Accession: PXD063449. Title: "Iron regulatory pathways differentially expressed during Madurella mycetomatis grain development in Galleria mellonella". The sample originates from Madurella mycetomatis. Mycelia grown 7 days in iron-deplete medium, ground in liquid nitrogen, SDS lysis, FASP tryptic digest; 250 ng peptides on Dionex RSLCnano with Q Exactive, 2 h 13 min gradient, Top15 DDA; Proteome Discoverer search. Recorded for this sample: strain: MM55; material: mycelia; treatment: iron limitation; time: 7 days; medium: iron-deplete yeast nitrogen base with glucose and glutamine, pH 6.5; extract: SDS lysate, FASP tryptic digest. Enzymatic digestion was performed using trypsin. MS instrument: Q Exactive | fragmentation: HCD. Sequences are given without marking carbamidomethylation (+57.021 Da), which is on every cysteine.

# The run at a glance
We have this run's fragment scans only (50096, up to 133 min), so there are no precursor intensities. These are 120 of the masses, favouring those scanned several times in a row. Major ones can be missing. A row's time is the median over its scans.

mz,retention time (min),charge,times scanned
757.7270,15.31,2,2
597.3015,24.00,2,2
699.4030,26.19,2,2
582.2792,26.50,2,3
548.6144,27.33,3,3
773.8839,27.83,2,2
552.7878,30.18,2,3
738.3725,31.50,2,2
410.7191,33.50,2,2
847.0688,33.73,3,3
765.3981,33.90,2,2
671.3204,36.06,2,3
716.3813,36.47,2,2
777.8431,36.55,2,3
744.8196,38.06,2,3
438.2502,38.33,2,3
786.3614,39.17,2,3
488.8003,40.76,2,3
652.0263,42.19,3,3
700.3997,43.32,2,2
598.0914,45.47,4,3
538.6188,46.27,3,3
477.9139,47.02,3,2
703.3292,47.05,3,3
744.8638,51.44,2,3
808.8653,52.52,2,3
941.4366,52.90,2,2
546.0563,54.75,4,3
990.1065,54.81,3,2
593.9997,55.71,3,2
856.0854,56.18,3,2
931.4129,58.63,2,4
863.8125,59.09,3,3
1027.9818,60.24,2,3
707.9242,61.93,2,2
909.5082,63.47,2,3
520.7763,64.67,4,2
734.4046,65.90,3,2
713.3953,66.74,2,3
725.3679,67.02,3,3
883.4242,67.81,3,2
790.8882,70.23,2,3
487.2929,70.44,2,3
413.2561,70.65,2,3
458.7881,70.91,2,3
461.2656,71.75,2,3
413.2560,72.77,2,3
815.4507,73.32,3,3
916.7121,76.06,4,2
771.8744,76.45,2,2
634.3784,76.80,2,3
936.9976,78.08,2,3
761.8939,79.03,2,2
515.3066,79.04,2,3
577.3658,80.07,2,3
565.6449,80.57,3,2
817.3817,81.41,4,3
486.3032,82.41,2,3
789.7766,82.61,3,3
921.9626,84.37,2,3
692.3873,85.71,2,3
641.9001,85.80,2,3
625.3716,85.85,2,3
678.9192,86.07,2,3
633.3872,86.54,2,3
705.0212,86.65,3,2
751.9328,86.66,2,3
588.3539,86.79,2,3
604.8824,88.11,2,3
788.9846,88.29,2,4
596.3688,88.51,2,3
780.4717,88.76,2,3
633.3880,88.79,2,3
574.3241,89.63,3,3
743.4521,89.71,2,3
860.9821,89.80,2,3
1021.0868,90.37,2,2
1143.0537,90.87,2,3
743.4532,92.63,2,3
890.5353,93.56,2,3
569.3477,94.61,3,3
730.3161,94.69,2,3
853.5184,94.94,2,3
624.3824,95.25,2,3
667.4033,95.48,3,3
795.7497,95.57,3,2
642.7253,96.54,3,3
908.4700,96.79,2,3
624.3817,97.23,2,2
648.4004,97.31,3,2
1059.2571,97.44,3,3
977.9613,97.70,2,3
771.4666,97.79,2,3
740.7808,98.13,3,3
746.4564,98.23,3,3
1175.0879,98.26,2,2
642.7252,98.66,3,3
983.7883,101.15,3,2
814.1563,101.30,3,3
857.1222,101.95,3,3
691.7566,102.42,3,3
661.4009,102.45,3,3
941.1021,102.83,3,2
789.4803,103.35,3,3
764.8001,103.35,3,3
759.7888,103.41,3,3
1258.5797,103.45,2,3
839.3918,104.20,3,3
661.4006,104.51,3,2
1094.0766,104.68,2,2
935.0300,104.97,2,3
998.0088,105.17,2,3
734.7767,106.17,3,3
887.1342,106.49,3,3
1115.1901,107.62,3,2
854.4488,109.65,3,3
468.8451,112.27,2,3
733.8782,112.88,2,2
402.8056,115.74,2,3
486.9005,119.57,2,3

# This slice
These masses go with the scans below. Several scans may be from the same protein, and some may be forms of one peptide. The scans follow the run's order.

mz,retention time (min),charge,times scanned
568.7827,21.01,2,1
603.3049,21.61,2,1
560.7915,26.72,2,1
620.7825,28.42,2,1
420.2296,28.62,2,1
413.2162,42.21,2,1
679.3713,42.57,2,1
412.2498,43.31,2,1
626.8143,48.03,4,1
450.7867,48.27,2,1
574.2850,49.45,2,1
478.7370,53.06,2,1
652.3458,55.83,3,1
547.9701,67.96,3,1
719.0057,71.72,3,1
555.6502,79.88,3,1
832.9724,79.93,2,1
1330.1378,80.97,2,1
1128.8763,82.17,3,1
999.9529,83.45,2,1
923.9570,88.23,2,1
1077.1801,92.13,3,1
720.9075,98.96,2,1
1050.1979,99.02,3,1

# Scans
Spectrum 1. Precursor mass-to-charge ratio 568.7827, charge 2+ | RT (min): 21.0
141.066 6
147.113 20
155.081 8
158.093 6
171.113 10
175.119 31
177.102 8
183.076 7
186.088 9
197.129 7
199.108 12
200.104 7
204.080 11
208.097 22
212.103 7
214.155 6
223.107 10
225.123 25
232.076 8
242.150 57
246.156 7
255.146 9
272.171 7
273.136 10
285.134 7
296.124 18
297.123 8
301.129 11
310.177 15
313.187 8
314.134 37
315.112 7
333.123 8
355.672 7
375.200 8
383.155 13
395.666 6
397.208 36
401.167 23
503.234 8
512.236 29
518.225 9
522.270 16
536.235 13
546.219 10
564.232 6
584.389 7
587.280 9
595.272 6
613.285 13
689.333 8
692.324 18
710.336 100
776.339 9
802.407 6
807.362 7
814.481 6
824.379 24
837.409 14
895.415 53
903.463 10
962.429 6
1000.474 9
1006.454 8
ID: LQANPTDSYK 99%
Peak assignments: 147.11 -> y1, 310.18 -> y2, 397.21 -> y3, 512.24 -> y4, 613.29 -> y5, 710.34 -> y6, 355.67 -> y6(2+), 824.38 -> y7, 895.42 -> y8, 242.15 -> b2, 313.19 -> b3, 595.27 -> y5-18, 692.32 -> y6-18, 1006.45 -> y9-17, 503.23 -> y9-18(2+), 225.12 -> b2-17, 214.16 -> a2, 158.09 -> internal AN-28, 171.11 -> internal PT-28, 186.09 -> internal AN, 199.11 -> internal PT, 200.10 -> internal QA, 212.10 -> internal NP, 296.12 -> internal PTD-18, 314.13 -> internal PTD, 401.17 -> internal PTDS, 564.23 -> internal PTDSY

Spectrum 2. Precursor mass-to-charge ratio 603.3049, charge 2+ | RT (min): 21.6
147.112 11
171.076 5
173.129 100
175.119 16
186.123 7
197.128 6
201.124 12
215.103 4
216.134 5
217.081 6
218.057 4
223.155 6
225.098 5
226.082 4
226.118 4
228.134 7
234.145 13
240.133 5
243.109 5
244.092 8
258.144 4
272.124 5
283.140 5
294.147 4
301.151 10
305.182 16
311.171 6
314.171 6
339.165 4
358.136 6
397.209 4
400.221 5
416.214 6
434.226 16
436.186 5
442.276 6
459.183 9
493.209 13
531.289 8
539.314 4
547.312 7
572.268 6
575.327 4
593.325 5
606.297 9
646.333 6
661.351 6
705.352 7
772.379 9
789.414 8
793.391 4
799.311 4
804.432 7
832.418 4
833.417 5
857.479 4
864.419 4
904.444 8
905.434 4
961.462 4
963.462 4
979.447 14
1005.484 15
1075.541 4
ID: SITDQNIEASK 99%
Peak assignments: 147.11 -> y1, 234.15 -> y2, 305.18 -> y3, 434.23 -> y4, 547.31 -> y5, 661.35 -> y6, 789.41 -> y7, 904.44 -> y8, 1005.48 -> y9, 201.12 -> b2, 772.38 -> b7, 216.13 -> y2-18, 416.21 -> y4-18, 173.13 -> a2, 217.08 -> internal TD, 228.13 -> internal NI, 243.11 -> internal QN, 244.09 -> internal DQ, 314.17 -> internal IEA, 358.14 -> internal DQN, 459.18 -> internal TDQN

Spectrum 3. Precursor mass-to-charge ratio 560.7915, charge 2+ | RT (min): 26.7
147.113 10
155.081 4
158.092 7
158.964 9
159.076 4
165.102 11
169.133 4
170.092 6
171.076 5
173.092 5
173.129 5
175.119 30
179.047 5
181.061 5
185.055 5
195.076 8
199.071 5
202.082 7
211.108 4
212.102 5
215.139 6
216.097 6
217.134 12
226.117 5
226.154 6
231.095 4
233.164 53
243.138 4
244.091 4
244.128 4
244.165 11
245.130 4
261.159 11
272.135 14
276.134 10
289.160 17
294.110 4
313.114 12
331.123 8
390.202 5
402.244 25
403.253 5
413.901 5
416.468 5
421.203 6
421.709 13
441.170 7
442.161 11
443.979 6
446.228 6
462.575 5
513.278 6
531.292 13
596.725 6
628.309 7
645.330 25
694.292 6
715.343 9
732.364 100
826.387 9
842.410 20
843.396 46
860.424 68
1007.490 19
ID: LFQSNELNR 99%
Peak assignments: 175.12 -> y1, 289.16 -> y2, 402.24 -> y3, 531.29 -> y4, 645.33 -> y5, 732.36 -> y6, 860.42 -> y7, 1007.49 -> y8, 261.16 -> b2, 158.09 -> y1-17, 272.14 -> y2-17, 513.28 -> y4-18, 628.31 -> y5-17, 715.34 -> y6-17, 842.41 -> y7-18, 843.40 -> y7-17, 421.71 -> y7-18(2+), 233.16 -> a2, 202.08 -> internal SN, 216.10 -> internal QS, 244.09 -> internal NE, 276.13 -> internal FQ, 313.11 -> internal SNE-18, 331.12 -> internal SNE

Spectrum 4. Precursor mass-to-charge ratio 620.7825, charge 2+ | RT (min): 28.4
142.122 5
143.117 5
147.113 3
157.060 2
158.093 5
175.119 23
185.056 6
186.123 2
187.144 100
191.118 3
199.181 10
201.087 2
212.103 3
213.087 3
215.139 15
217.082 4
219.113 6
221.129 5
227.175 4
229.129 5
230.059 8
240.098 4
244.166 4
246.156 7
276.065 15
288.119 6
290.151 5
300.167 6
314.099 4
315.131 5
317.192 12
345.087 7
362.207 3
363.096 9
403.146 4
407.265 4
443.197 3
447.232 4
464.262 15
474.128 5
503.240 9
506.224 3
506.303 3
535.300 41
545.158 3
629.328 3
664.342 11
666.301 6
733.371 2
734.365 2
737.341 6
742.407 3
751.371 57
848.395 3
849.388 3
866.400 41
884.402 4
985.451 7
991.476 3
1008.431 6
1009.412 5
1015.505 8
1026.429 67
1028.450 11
ID: TLCDSEAFAAR 99%
Peak assignments: 175.12 -> y1, 246.16 -> y2, 317.19 -> y3, 464.26 -> y4, 535.30 -> y5, 664.34 -> y6, 751.37 -> y7, 866.40 -> y8, 1026.43 -> y9, 215.14 -> b2, 158.09 -> y1-17, 229.13 -> y2-17, 300.17 -> y3-17, 447.23 -> y4-17, 848.40 -> y8-18, 1009.41 -> y9-17, 187.14 -> a2, 191.12 -> internal AF-28, 201.09 -> internal EA, 217.08 -> internal SE, 219.11 -> internal AF, 276.07 -> internal CD, 288.12 -> internal SEA, 290.15 -> internal AFA, 345.09 -> internal CDS-18, 363.10 -> internal CDS, 403.15 -> internal DSEA

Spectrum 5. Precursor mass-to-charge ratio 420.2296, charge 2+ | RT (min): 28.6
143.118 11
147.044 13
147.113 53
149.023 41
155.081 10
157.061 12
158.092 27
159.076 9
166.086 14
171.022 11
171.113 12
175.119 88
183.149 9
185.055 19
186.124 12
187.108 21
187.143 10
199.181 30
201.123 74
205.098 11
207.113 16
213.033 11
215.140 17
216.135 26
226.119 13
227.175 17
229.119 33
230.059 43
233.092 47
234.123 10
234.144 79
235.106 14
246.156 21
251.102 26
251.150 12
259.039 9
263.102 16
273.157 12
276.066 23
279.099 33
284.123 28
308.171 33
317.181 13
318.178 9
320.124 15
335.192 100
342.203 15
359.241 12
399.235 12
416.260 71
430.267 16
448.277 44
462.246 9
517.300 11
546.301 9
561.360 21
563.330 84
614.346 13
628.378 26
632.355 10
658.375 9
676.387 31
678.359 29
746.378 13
ID: YDILTSK 99%
Peak assignments: 147.11 -> y1, 234.14 -> y2, 335.19 -> y3, 448.28 -> y4, 561.36 -> y5, 676.39 -> y6, 279.10 -> b2, 216.14 -> y2-18, 317.18 -> y3-18, 430.27 -> y4-18, 658.38 -> y6-18, 251.10 -> a2, 342.20 -> internal DIL

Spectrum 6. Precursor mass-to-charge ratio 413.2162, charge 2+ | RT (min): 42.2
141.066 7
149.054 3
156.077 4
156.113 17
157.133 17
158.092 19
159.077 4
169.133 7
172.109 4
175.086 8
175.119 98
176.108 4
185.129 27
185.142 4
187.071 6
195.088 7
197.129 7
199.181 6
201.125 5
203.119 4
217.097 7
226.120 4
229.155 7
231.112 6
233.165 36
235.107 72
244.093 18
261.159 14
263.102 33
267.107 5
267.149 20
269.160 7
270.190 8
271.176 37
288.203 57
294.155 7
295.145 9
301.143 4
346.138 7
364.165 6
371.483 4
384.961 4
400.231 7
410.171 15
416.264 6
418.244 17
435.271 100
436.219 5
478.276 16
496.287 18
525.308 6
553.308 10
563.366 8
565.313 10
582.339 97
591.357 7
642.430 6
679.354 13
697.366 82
ID: GADFFIR 99%
Peak assignments: 175.12 -> y1, 288.20 -> y2, 435.27 -> y3, 582.34 -> y4, 697.37 -> y5, 244.09 -> b3, 158.09 -> y1-17, 270.19 -> y2-18, 271.18 -> y2-17, 418.24 -> y3-17, 565.31 -> y4-17, 679.35 -> y5-18, 159.08 -> internal AD-28, 187.07 -> internal AD, 233.17 -> internal FI-28, 235.11 -> internal DF-28, 261.16 -> internal FI, 263.10 -> internal DF, 267.15 -> internal FF-28, 295.15 -> internal FF, 410.17 -> internal DFF

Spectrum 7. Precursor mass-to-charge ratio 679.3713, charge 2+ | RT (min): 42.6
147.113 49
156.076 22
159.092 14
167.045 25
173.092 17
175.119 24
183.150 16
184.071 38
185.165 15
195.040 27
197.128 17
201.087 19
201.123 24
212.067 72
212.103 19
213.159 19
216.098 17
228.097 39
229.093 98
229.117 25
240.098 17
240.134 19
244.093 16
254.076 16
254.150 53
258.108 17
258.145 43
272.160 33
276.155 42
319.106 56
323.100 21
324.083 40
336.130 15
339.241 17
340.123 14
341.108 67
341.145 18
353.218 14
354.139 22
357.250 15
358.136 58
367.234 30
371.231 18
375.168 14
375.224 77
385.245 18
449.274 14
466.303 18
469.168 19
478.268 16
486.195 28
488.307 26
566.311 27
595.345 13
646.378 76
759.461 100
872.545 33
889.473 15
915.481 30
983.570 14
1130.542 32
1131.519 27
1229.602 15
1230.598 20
ID: NNEQILGTIVEK 99%
Peak assignments: 147.11 -> y1, 276.16 -> y2, 375.22 -> y3, 488.31 -> y4, 646.38 -> y6, 759.46 -> y7, 872.55 -> y8, 229.09 -> b2, 358.14 -> b3, 486.20 -> b4, 258.15 -> y2-18, 371.23 -> y7-18(2+), 983.57 -> y9-17, 212.07 -> b2-17, 340.12 -> b3-18, 341.11 -> b3-17, 469.17 -> b4-17, 185.17 -> internal IV-28, 201.12 -> internal VE-28, 213.16 -> internal IV, 216.10 -> internal NE-28, 229.12 -> internal VE, 240.10 -> internal EQ-18, 244.09 -> internal NE, 254.15 -> internal LGT-18, 258.11 -> internal EQ, 272.16 -> internal LGT, 385.25 -> internal ILGT

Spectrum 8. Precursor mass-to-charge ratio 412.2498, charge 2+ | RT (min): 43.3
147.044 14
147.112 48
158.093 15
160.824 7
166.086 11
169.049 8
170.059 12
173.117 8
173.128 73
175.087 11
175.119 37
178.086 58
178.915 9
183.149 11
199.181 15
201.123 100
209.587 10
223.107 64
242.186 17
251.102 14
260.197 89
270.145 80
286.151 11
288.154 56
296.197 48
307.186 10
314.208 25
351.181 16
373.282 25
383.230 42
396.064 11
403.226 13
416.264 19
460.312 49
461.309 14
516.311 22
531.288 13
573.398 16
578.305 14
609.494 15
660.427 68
ID: YSLSLLK 99%
Peak assignments: 147.11 -> y1, 260.20 -> y2, 373.28 -> y3, 460.31 -> y4, 573.40 -> y5, 660.43 -> y6, 251.10 -> b2, 242.19 -> y2-18, 223.11 -> a2, 270.15 -> internal SLS-18, 288.15 -> internal SLS, 296.20 -> internal LSL-18, 314.21 -> internal LSL

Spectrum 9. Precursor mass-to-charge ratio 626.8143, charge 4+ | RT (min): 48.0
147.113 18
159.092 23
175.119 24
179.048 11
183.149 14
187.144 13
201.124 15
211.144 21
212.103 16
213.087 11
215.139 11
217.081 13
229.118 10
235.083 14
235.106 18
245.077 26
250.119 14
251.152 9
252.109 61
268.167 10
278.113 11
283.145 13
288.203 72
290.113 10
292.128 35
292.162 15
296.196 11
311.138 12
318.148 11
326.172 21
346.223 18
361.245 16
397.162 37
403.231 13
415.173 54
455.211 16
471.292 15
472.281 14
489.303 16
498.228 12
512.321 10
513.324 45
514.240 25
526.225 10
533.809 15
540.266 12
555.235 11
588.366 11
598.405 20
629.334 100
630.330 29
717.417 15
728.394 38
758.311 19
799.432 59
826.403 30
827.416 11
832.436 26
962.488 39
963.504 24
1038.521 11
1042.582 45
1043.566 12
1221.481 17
ID: HNYVDEEGNYKLPLDEVQTIK 99%
Peak assignments: 147.11 -> y1, 361.25 -> y3, 489.30 -> y4, 588.37 -> y5, 717.42 -> y6, 832.44 -> y7, 1042.58 -> y9, 252.11 -> b2, 415.17 -> b3, 514.24 -> b4, 758.31 -> b6, 1221.48 -> b10, 471.29 -> y4-18, 472.28 -> y4-17, 235.08 -> b2-17, 397.16 -> b3-18, 326.17 -> internal PLD, 455.21 -> internal PLDE

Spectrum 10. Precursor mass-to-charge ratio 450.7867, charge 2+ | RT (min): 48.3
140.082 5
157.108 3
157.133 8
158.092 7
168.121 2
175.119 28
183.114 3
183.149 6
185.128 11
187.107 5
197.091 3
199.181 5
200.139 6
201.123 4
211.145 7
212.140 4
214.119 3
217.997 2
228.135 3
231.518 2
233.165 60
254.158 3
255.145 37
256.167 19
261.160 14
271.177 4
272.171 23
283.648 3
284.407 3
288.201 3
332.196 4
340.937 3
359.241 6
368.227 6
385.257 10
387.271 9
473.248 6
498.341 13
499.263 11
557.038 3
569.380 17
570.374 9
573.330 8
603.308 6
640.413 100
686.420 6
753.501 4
ID: FIAAIIPR 99%
Peak assignments: 175.12 -> y1, 272.17 -> y2, 385.26 -> y3, 498.34 -> y4, 569.38 -> y5, 640.41 -> y6, 753.50 -> y7, 261.16 -> b2, 332.20 -> b3, 157.11 -> y1-18, 158.09 -> y1-17, 255.15 -> y2-17, 368.23 -> y3-17, 233.17 -> a2, 157.13 -> internal IA-28, 183.15 -> internal IP-28, 185.13 -> internal IA, 211.15 -> internal IP, 256.17 -> internal IAA

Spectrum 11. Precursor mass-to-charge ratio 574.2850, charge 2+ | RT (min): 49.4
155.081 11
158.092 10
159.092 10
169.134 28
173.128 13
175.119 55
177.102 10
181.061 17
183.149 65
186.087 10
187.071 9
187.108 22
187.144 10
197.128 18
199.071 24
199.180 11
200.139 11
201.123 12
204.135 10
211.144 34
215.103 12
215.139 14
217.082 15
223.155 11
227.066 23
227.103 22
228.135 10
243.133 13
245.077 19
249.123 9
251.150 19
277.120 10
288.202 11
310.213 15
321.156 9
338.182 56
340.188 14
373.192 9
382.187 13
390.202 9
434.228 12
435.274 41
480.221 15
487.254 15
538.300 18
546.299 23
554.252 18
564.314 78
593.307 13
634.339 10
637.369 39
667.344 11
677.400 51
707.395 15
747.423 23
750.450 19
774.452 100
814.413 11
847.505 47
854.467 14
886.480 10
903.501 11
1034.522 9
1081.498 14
ID: EDEPIEFIR 99%
Peak assignments: 175.12 -> y1, 288.20 -> y2, 435.27 -> y3, 564.31 -> y4, 677.40 -> y5, 774.45 -> y6, 903.50 -> y7, 245.08 -> b2, 158.09 -> y1-17, 546.30 -> y4-18, 227.07 -> b2-18, 217.08 -> a2, 340.19 -> internal EPI, 390.20 -> internal IEF, 487.25 -> internal PIEF

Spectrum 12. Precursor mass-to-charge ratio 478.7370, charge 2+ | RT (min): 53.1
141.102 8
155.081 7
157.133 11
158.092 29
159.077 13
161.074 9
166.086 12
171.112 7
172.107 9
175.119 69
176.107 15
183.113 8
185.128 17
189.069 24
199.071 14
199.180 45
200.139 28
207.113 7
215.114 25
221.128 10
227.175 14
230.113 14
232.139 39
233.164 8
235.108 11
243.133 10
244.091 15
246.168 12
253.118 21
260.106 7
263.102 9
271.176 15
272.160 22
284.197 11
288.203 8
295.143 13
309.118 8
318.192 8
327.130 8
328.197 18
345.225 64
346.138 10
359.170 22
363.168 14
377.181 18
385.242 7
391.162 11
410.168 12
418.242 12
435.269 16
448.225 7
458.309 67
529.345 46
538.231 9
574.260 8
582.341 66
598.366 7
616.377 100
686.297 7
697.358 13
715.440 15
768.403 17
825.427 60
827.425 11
Compared with scan 6, this peptide measures about 131.04 Da heavier. Shared peaks include that scan's y1, y2, y3, y4 and y5.
ID: MGADFFIR 99%
Peak assignments: 175.12 -> y1, 288.20 -> y2, 435.27 -> y3, 582.34 -> y4, 697.36 -> y5, 768.40 -> y6, 825.43 -> y7, 189.07 -> b2, 260.11 -> b3, 158.09 -> y1-17, 271.18 -> y2-17, 418.24 -> y3-17, 161.07 -> a2, 244.09 -> internal GAD, 391.16 -> internal GADF, 410.17 -> internal DFF

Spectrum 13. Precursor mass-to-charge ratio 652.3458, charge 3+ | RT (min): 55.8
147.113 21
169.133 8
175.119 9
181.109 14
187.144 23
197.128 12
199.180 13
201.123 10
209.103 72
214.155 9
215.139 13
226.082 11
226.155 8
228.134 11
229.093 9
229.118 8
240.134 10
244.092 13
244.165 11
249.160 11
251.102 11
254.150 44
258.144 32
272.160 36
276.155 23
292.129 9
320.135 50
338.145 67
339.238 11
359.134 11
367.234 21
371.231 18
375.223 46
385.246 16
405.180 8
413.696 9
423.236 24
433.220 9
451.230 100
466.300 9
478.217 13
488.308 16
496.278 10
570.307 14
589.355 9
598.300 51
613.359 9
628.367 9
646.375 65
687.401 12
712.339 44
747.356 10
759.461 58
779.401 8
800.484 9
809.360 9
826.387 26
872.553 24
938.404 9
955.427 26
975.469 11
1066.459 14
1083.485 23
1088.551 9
Relative to scan 7, the neutral mass is about 597.29 Da heavier. Recurring here: scan 7's y1, y2, y3, y4, y6, y7 and y8. Shifted by that mass: scan 7's b2 to 826.39 (b7 here), b3 to 955.43 (b8 here), b4 to 1083.49 (b9 here).
ID: HAEIFNNEQILGTIVEK 99%
Peak assignments: 147.11 -> y1, 276.16 -> y2, 375.22 -> y3, 488.31 -> y4, 589.36 -> y5, 646.38 -> y6, 759.46 -> y7, 872.55 -> y8, 209.10 -> b2, 338.15 -> b3, 451.23 -> b4, 598.30 -> b5, 712.34 -> b6, 826.39 -> b7, 413.70 -> b7(2+), 955.43 -> b8, 478.22 -> b8(2+), 1083.49 -> b9, 258.14 -> y2-18, 628.37 -> y6-18, 371.23 -> y7-18(2+), 320.14 -> b3-18, 433.22 -> b4-18, 809.36 -> b7-17, 405.18 -> b7-17(2+), 938.40 -> b8-17, 1066.46 -> b9-17, 181.11 -> a2, 423.24 -> a4, 570.31 -> a5, 187.14 -> internal TI-28, 197.13 -> internal TI-18, 201.12 -> internal VE-28, 215.14 -> internal TI, 226.08 -> internal NE-18, 229.09 -> internal NN, 229.12 -> internal VE, 244.09 -> internal NE, 254.15 -> internal LGT-18, 272.16 -> internal LGT, 385.25 -> internal ILGT

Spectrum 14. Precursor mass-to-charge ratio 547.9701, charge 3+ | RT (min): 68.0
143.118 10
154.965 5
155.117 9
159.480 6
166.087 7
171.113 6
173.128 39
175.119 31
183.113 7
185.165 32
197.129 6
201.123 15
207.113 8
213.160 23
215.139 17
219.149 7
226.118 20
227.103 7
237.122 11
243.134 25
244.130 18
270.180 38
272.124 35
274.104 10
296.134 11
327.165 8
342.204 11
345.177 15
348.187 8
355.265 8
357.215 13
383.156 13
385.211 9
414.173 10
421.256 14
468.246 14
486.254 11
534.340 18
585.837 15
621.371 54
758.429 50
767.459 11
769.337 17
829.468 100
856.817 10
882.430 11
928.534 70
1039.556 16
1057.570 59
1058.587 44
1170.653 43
ID: VTN[Deamidated]GVLEVAHSIFVR 90%
Peak assignments: 175.12 -> y1, 421.26 -> y3, 534.34 -> y4, 621.37 -> y5, 758.43 -> y6, 829.47 -> y7, 928.53 -> y8, 1057.57 -> y9, 1170.65 -> y10, 585.84 -> y10(2+), 201.12 -> b2, 183.11 -> b2-18, 173.13 -> a2, 143.12 -> internal VA-28, 171.11 -> internal VA, 185.17 -> internal VL-28, 213.16 -> internal VL, 215.14 -> internal LE-28, 243.13 -> internal LE, 270.18 -> internal GVL, 272.12 -> internal N[Deamidated]GV, 274.10 -> internal TN[Deamidated]G, 296.13 -> internal AHS, 342.20 -> internal VLE, 385.21 -> internal N[Deamidated]GVL

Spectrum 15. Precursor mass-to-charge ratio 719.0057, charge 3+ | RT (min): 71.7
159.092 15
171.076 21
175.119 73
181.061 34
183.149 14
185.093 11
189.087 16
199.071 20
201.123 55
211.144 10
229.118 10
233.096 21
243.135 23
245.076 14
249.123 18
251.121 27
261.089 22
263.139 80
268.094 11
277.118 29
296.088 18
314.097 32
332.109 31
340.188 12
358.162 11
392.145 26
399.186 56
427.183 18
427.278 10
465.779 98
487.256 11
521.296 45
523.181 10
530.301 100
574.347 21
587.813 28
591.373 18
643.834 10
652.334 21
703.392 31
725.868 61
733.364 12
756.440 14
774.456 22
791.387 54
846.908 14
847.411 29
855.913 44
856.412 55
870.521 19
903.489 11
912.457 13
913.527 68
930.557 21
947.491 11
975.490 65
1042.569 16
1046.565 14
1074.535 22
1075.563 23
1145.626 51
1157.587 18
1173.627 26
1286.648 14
ID: ESDIEMFEDEPIEFIRR 99%
Peak assignments: 175.12 -> y1, 591.37 -> y4, 930.56 -> y7, 465.78 -> y7(2+), 530.30 -> y8(2+), 587.81 -> y9(2+), 652.33 -> y10(2+), 725.87 -> y11(2+), 791.39 -> y12(2+), 855.91 -> y13(2+), 912.46 -> y14(2+), 332.11 -> b3, 427.28 -> y3-17, 574.35 -> y4-17, 703.39 -> y5-17, 913.53 -> y7-17, 1042.57 -> y8-17, 521.30 -> y8-18(2+), 1157.59 -> y9-17, 1286.65 -> y10-17, 846.91 -> y13-18(2+), 199.07 -> b2-18, 314.10 -> b3-18, 427.18 -> b4-18, 189.09 -> a2, 183.15 -> internal PI-28, 201.12 -> internal DI-28, 211.14 -> internal PI, 229.12 -> internal DI, 233.10 -> internal EM-28, 243.14 -> internal IE, 245.08 -> internal ED, 249.12 -> internal FE-28, 261.09 -> internal EM, 277.12 -> internal FE, 340.19 -> internal EPI, 358.16 -> internal DIE, 392.15 -> internal FED, 487.26 -> internal PIEF, 756.44 -> internal PIEFIR, 847.41 -> y13-18(2+) M+1, 856.41 -> y13(2+) M+1

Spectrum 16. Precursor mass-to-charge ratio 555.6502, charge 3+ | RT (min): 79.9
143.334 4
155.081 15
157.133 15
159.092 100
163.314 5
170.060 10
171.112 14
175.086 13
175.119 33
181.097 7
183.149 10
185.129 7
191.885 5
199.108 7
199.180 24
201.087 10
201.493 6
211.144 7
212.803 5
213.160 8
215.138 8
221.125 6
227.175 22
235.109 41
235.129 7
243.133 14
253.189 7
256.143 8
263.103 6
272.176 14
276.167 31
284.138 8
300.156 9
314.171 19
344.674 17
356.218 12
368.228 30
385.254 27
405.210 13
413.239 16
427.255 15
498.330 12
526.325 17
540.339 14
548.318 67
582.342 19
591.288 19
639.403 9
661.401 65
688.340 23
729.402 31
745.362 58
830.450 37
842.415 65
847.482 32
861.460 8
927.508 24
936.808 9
ID: ILIEAVLAPGPWETR 99%
Peak assignments: 175.12 -> y1, 276.17 -> y2, 405.21 -> y3, 591.29 -> y4, 688.34 -> y5, 344.67 -> y5(2+), 745.36 -> y6, 842.42 -> y7, 227.18 -> b2, 540.34 -> b5, 639.40 -> b6, 199.18 -> a2, 300.16 -> internal EAV, 314.17 -> internal IEA, 356.22 -> internal LIE, 413.24 -> internal IEAV, 427.26 -> internal LIEA, 159.09 -> imm W
Probable second peptide in the scan: DFWIYPLR, 2+, precursor 555.29. Ions: 263.10 -> b2, 385.25 -> y3, 548.32 -> y4, 661.40 -> y5, 847.48 -> y6

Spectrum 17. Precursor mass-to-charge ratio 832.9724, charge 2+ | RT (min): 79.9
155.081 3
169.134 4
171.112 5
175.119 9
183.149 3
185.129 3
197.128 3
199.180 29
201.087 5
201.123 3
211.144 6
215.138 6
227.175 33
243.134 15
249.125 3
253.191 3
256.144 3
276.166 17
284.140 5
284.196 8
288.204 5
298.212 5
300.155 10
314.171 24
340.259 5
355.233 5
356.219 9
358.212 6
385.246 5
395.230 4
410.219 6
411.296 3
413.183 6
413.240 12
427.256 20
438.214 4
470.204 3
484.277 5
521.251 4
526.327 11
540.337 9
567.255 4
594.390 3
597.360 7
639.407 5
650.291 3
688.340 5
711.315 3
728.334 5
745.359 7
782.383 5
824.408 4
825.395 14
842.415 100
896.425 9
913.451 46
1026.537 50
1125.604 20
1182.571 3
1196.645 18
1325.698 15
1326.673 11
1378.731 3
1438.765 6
The same neutral mass as scan 16, in a different charge state and at about the same time. The peaks in common include scan 16's b2, b5, b6, y1, y2, y5, y6 and y7.
ID: ILIEAVLAPGPWETR 99%
Peak assignments: 175.12 -> y1, 276.17 -> y2, 688.34 -> y5, 745.36 -> y6, 842.42 -> y7, 913.45 -> y8, 1026.54 -> y9, 1125.60 -> y10, 1196.65 -> y11, 1438.77 -> y13, 227.18 -> b2, 340.26 -> b3, 540.34 -> b5, 639.41 -> b6, 728.33 -> y6-17, 824.41 -> y7-18, 825.40 -> y7-17, 896.43 -> y8-17, 199.18 -> a2, 155.08 -> internal PG, 171.11 -> internal AV, 201.09 -> internal EA, 215.14 -> internal IE-28, 243.13 -> internal IE, 256.14 -> internal PW-28, 284.14 -> internal PW, 284.20 -> internal AVL, 300.16 -> internal EAV, 314.17 -> internal IEA, 356.22 -> internal LIE, 413.18 -> internal PWE, 413.24 -> internal IEAV, 427.26 -> internal LIEA, 438.21 -> internal PGPW, 470.20 -> internal GPWE, 567.26 -> internal PGPWE
Probable second peptide in the scan: ALIGEDLKDISIDAESLGIPVYDTNTGKDIR, 4+, precursor 833.69. Ions: 185.13 -> b2, 288.20 -> y2, 298.21 -> b3, 355.23 -> b4, 484.28 -> b5, 1182.57 -> y10

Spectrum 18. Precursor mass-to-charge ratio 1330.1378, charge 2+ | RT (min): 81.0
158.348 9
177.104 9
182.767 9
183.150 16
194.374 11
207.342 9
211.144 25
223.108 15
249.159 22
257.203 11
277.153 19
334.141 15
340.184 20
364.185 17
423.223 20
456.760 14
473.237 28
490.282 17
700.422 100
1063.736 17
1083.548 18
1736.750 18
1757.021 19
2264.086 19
ID: YLSYTNPIFDAEDEEATPLETLK 60%
Peak assignments: 490.28 -> y4, 700.42 -> y6, 277.15 -> b2, 364.19 -> b3, 249.16 -> a2, 334.14 -> internal FDA, 340.18 -> internal PLE, 473.24 -> internal PIFD

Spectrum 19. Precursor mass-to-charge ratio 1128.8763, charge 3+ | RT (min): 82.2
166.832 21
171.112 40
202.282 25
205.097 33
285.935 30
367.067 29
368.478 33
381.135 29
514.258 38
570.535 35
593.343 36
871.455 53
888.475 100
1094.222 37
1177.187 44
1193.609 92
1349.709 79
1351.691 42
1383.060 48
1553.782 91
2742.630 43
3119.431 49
ID: VAAGFGDEIVNEADVDDIGFGVGFTPLNTCKR as its M+1 isotope 45%; VAAGFGDEIVN[Deamidated]EADVDDIGFGVGFTPLNTCKR 15%
A deamidated peptide is hard to tell from a heavier isotope of the unmodified one.
Peak assignments (top candidate): 888.48 -> y7, 1193.61 -> y10, 1349.71 -> y12, 1553.78 -> y14, 171.11 -> b2, 871.46 -> y7-17, 205.10 -> internal GF

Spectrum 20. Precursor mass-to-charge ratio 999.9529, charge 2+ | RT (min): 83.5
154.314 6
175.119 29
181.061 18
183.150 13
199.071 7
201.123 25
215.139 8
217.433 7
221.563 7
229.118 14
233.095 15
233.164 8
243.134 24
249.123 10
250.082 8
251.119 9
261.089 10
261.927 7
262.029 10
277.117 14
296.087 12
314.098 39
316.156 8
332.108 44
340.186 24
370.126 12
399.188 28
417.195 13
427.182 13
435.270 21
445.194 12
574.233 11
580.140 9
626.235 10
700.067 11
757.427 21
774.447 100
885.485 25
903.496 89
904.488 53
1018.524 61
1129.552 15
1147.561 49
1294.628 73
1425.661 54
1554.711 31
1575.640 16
Compared with scan 15, this peptide measures about 156.10 Da lighter. Shared peaks include scan 15's b3 and y1. Shifted by that mass: that scan's y4 to 435.27 (y3 here), y7 to 774.45 (y6 here).
ID: ESDIEMFEDEPIEFIR 99%
Peak assignments: 175.12 -> y1, 435.27 -> y3, 774.45 -> y6, 903.50 -> y7, 1018.52 -> y8, 1147.56 -> y9, 1294.63 -> y10, 1425.66 -> y11, 1554.71 -> y12, 332.11 -> b3, 445.19 -> b4, 574.23 -> b5, 757.43 -> y6-17, 885.49 -> y7-18, 1129.55 -> y9-18, 199.07 -> b2-18, 314.10 -> b3-18, 427.18 -> b4-18, 417.20 -> a4, 201.12 -> internal DI-28, 215.14 -> internal IE-28, 229.12 -> internal DI, 233.10 -> internal EM-28, 243.13 -> internal IE, 249.12 -> internal FE-28, 261.09 -> internal EM, 277.12 -> internal FE, 340.19 -> internal EPI

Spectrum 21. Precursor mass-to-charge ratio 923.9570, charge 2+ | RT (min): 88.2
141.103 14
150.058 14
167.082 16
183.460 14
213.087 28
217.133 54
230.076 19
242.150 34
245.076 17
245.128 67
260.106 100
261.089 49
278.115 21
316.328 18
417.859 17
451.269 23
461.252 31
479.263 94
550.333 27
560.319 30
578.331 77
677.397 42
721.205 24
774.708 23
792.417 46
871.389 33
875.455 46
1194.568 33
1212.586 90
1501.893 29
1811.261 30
ID: EVLHVVDTFGDPFIQM 90%
Peak assignments: 150.06 -> y1, 278.12 -> y2, 479.26 -> b4, 578.33 -> b5, 677.40 -> b6, 792.42 -> b7, 1212.59 -> b11, 260.11 -> y2-18, 261.09 -> y2-17, 461.25 -> b4-18, 560.32 -> b5-18, 875.46 -> b8-18, 1194.57 -> b11-18, 451.27 -> a4, 550.33 -> a5, 213.09 -> internal DP, 217.13 -> internal PF-28, 242.15 -> internal IQ, 245.13 -> internal PF

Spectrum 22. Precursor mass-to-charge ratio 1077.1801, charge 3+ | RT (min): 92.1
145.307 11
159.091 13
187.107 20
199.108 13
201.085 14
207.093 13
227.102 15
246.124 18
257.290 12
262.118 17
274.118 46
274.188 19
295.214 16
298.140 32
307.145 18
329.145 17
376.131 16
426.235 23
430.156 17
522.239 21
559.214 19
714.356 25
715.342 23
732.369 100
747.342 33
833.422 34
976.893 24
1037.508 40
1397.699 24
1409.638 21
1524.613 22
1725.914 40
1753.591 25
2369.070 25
ID: VAAGFGDEIVNEADVDDIGFGVGFTPLNTCK as its M+2 isotope 60%
Peak assignments: 307.15 -> y2, 522.24 -> y4, 732.37 -> y6, 833.42 -> y7, 1037.51 -> y9, 1397.70 -> y13, 747.34 -> b8, 714.36 -> y6-18, 715.34 -> y6-17, 262.12 -> internal GFG, 376.13 -> internal NTC, 426.24 -> internal TPLN, 430.16 -> internal NEAD

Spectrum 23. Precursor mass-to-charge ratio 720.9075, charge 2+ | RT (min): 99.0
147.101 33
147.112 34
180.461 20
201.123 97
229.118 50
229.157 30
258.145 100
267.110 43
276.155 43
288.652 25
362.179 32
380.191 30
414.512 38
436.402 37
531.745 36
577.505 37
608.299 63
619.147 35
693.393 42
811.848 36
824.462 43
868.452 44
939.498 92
ID: DLLEHLFALIEK 99%
Peak assignments: 147.11 -> y1, 276.16 -> y2, 229.12 -> b2, 608.30 -> b5, 868.45 -> b7, 939.50 -> b8, 258.15 -> y2-18, 201.12 -> a2, 267.11 -> internal EH, 362.18 -> internal LEH-18, 380.19 -> internal LEH

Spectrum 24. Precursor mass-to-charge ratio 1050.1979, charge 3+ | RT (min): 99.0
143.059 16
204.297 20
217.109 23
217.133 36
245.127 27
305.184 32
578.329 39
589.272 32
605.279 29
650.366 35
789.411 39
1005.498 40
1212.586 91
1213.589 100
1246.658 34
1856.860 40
ID: EVLHVVDTFGDPFIQMLSITDQNIEASK as its M+2 isotope 60%
Peak assignments: 305.18 -> y3, 789.41 -> y7, 1005.50 -> y9, 578.33 -> b5, 1212.59 -> b11, 1213.59 -> b11 M+1

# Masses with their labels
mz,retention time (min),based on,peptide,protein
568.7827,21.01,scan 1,LQANPTDSYK,Importin alpha re-exporter (A0A175WC40)
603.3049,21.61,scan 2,SITDQNIEASK,Importin alpha re-exporter (A0A175WC40)
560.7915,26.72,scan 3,LFQSNELNR,Importin alpha re-exporter (A0A175WC40)
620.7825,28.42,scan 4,TLCDSEAFAAR,Importin alpha re-exporter (A0A175WC40)
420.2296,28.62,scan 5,YDILTSK,Importin alpha re-exporter (A0A175WC40)
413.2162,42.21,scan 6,GADFFIR,Importin alpha re-exporter (A0A175WC40)
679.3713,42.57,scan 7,NNEQILGTIVEK,Importin alpha re-exporter (A0A175WC40)
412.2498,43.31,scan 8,YSLSLLK,Importin alpha re-exporter (A0A175WC40)
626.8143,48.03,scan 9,HNYVDEEGNYKLPLDEVQTIK,Importin alpha re-exporter (A0A175WC40)
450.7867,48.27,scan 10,FIAAIIPR,Importin alpha re-exporter (A0A175WC40)
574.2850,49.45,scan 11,EDEPIEFIR,Importin alpha re-exporter (A0A175WC40)
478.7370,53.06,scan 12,MGADFFIR,Importin alpha re-exporter (A0A175WC40)
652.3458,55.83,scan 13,HAEIFNNEQILGTIVEK,Importin alpha re-exporter (A0A175WC40)
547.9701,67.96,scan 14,VTN[Deamidated]GVLEVAHSIFVR,Importin alpha re-exporter (A0A175WC40)
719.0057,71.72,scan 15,ESDIEMFEDEPIEFIRR,Importin alpha re-exporter (A0A175WC40)
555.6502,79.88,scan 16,ILIEAVLAPGPWETR,Importin alpha re-exporter (A0A175WC40)
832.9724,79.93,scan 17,ILIEAVLAPGPWETR,Importin alpha re-exporter (A0A175WC40)
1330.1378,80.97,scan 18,YLSYTNPIFDAEDEEATPLETLK (uncertain),"Importin alpha re-exporter (A0A175WC40), if the peptide is right"
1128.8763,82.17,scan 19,VAAGFGDEIVNEADVDDIGFGVGFTPLNTCKR as its M+1 isotope (only a guess),"Importin alpha re-exporter (A0A175WC40), if the peptide is right"
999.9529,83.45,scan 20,ESDIEMFEDEPIEFIR,Importin alpha re-exporter (A0A175WC40)
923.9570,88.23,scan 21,EVLHVVDTFGDPFIQM,Importin alpha re-exporter (A0A175WC40)
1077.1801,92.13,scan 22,VAAGFGDEIVNEADVDDIGFGVGFTPLNTCK as its M+2 isotope (uncertain),"Importin alpha re-exporter (A0A175WC40), if the peptide is right"
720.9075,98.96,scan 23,DLLEHLFALIEK,Importin alpha re-exporter (A0A175WC40)
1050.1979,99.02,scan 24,EVLHVVDTFGDPFIQMLSITDQNIEASK as its M+2 isotope (uncertain),"Importin alpha re-exporter (A0A175WC40), if the peptide is right"

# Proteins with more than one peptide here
- Scans 1, 2, 3, 4, 5, 6, 7, 8, 9, 10, 11, 12, 13, 14, 15, 16, 17, 20, 21 and 23: 19 peptides of Importin alpha re-exporter (MMYC01_202477, A0A175WC40). These scans cover residues 18-24, 49-69, 121-135, 139-163, 165-175, 285-291, 305-321, 331-347, 522-533, 657-671, 680-687, 749-758, 778-785 and 826-836 of its 941 residues. Scans 18, 19, 22 and 24 may belong here too.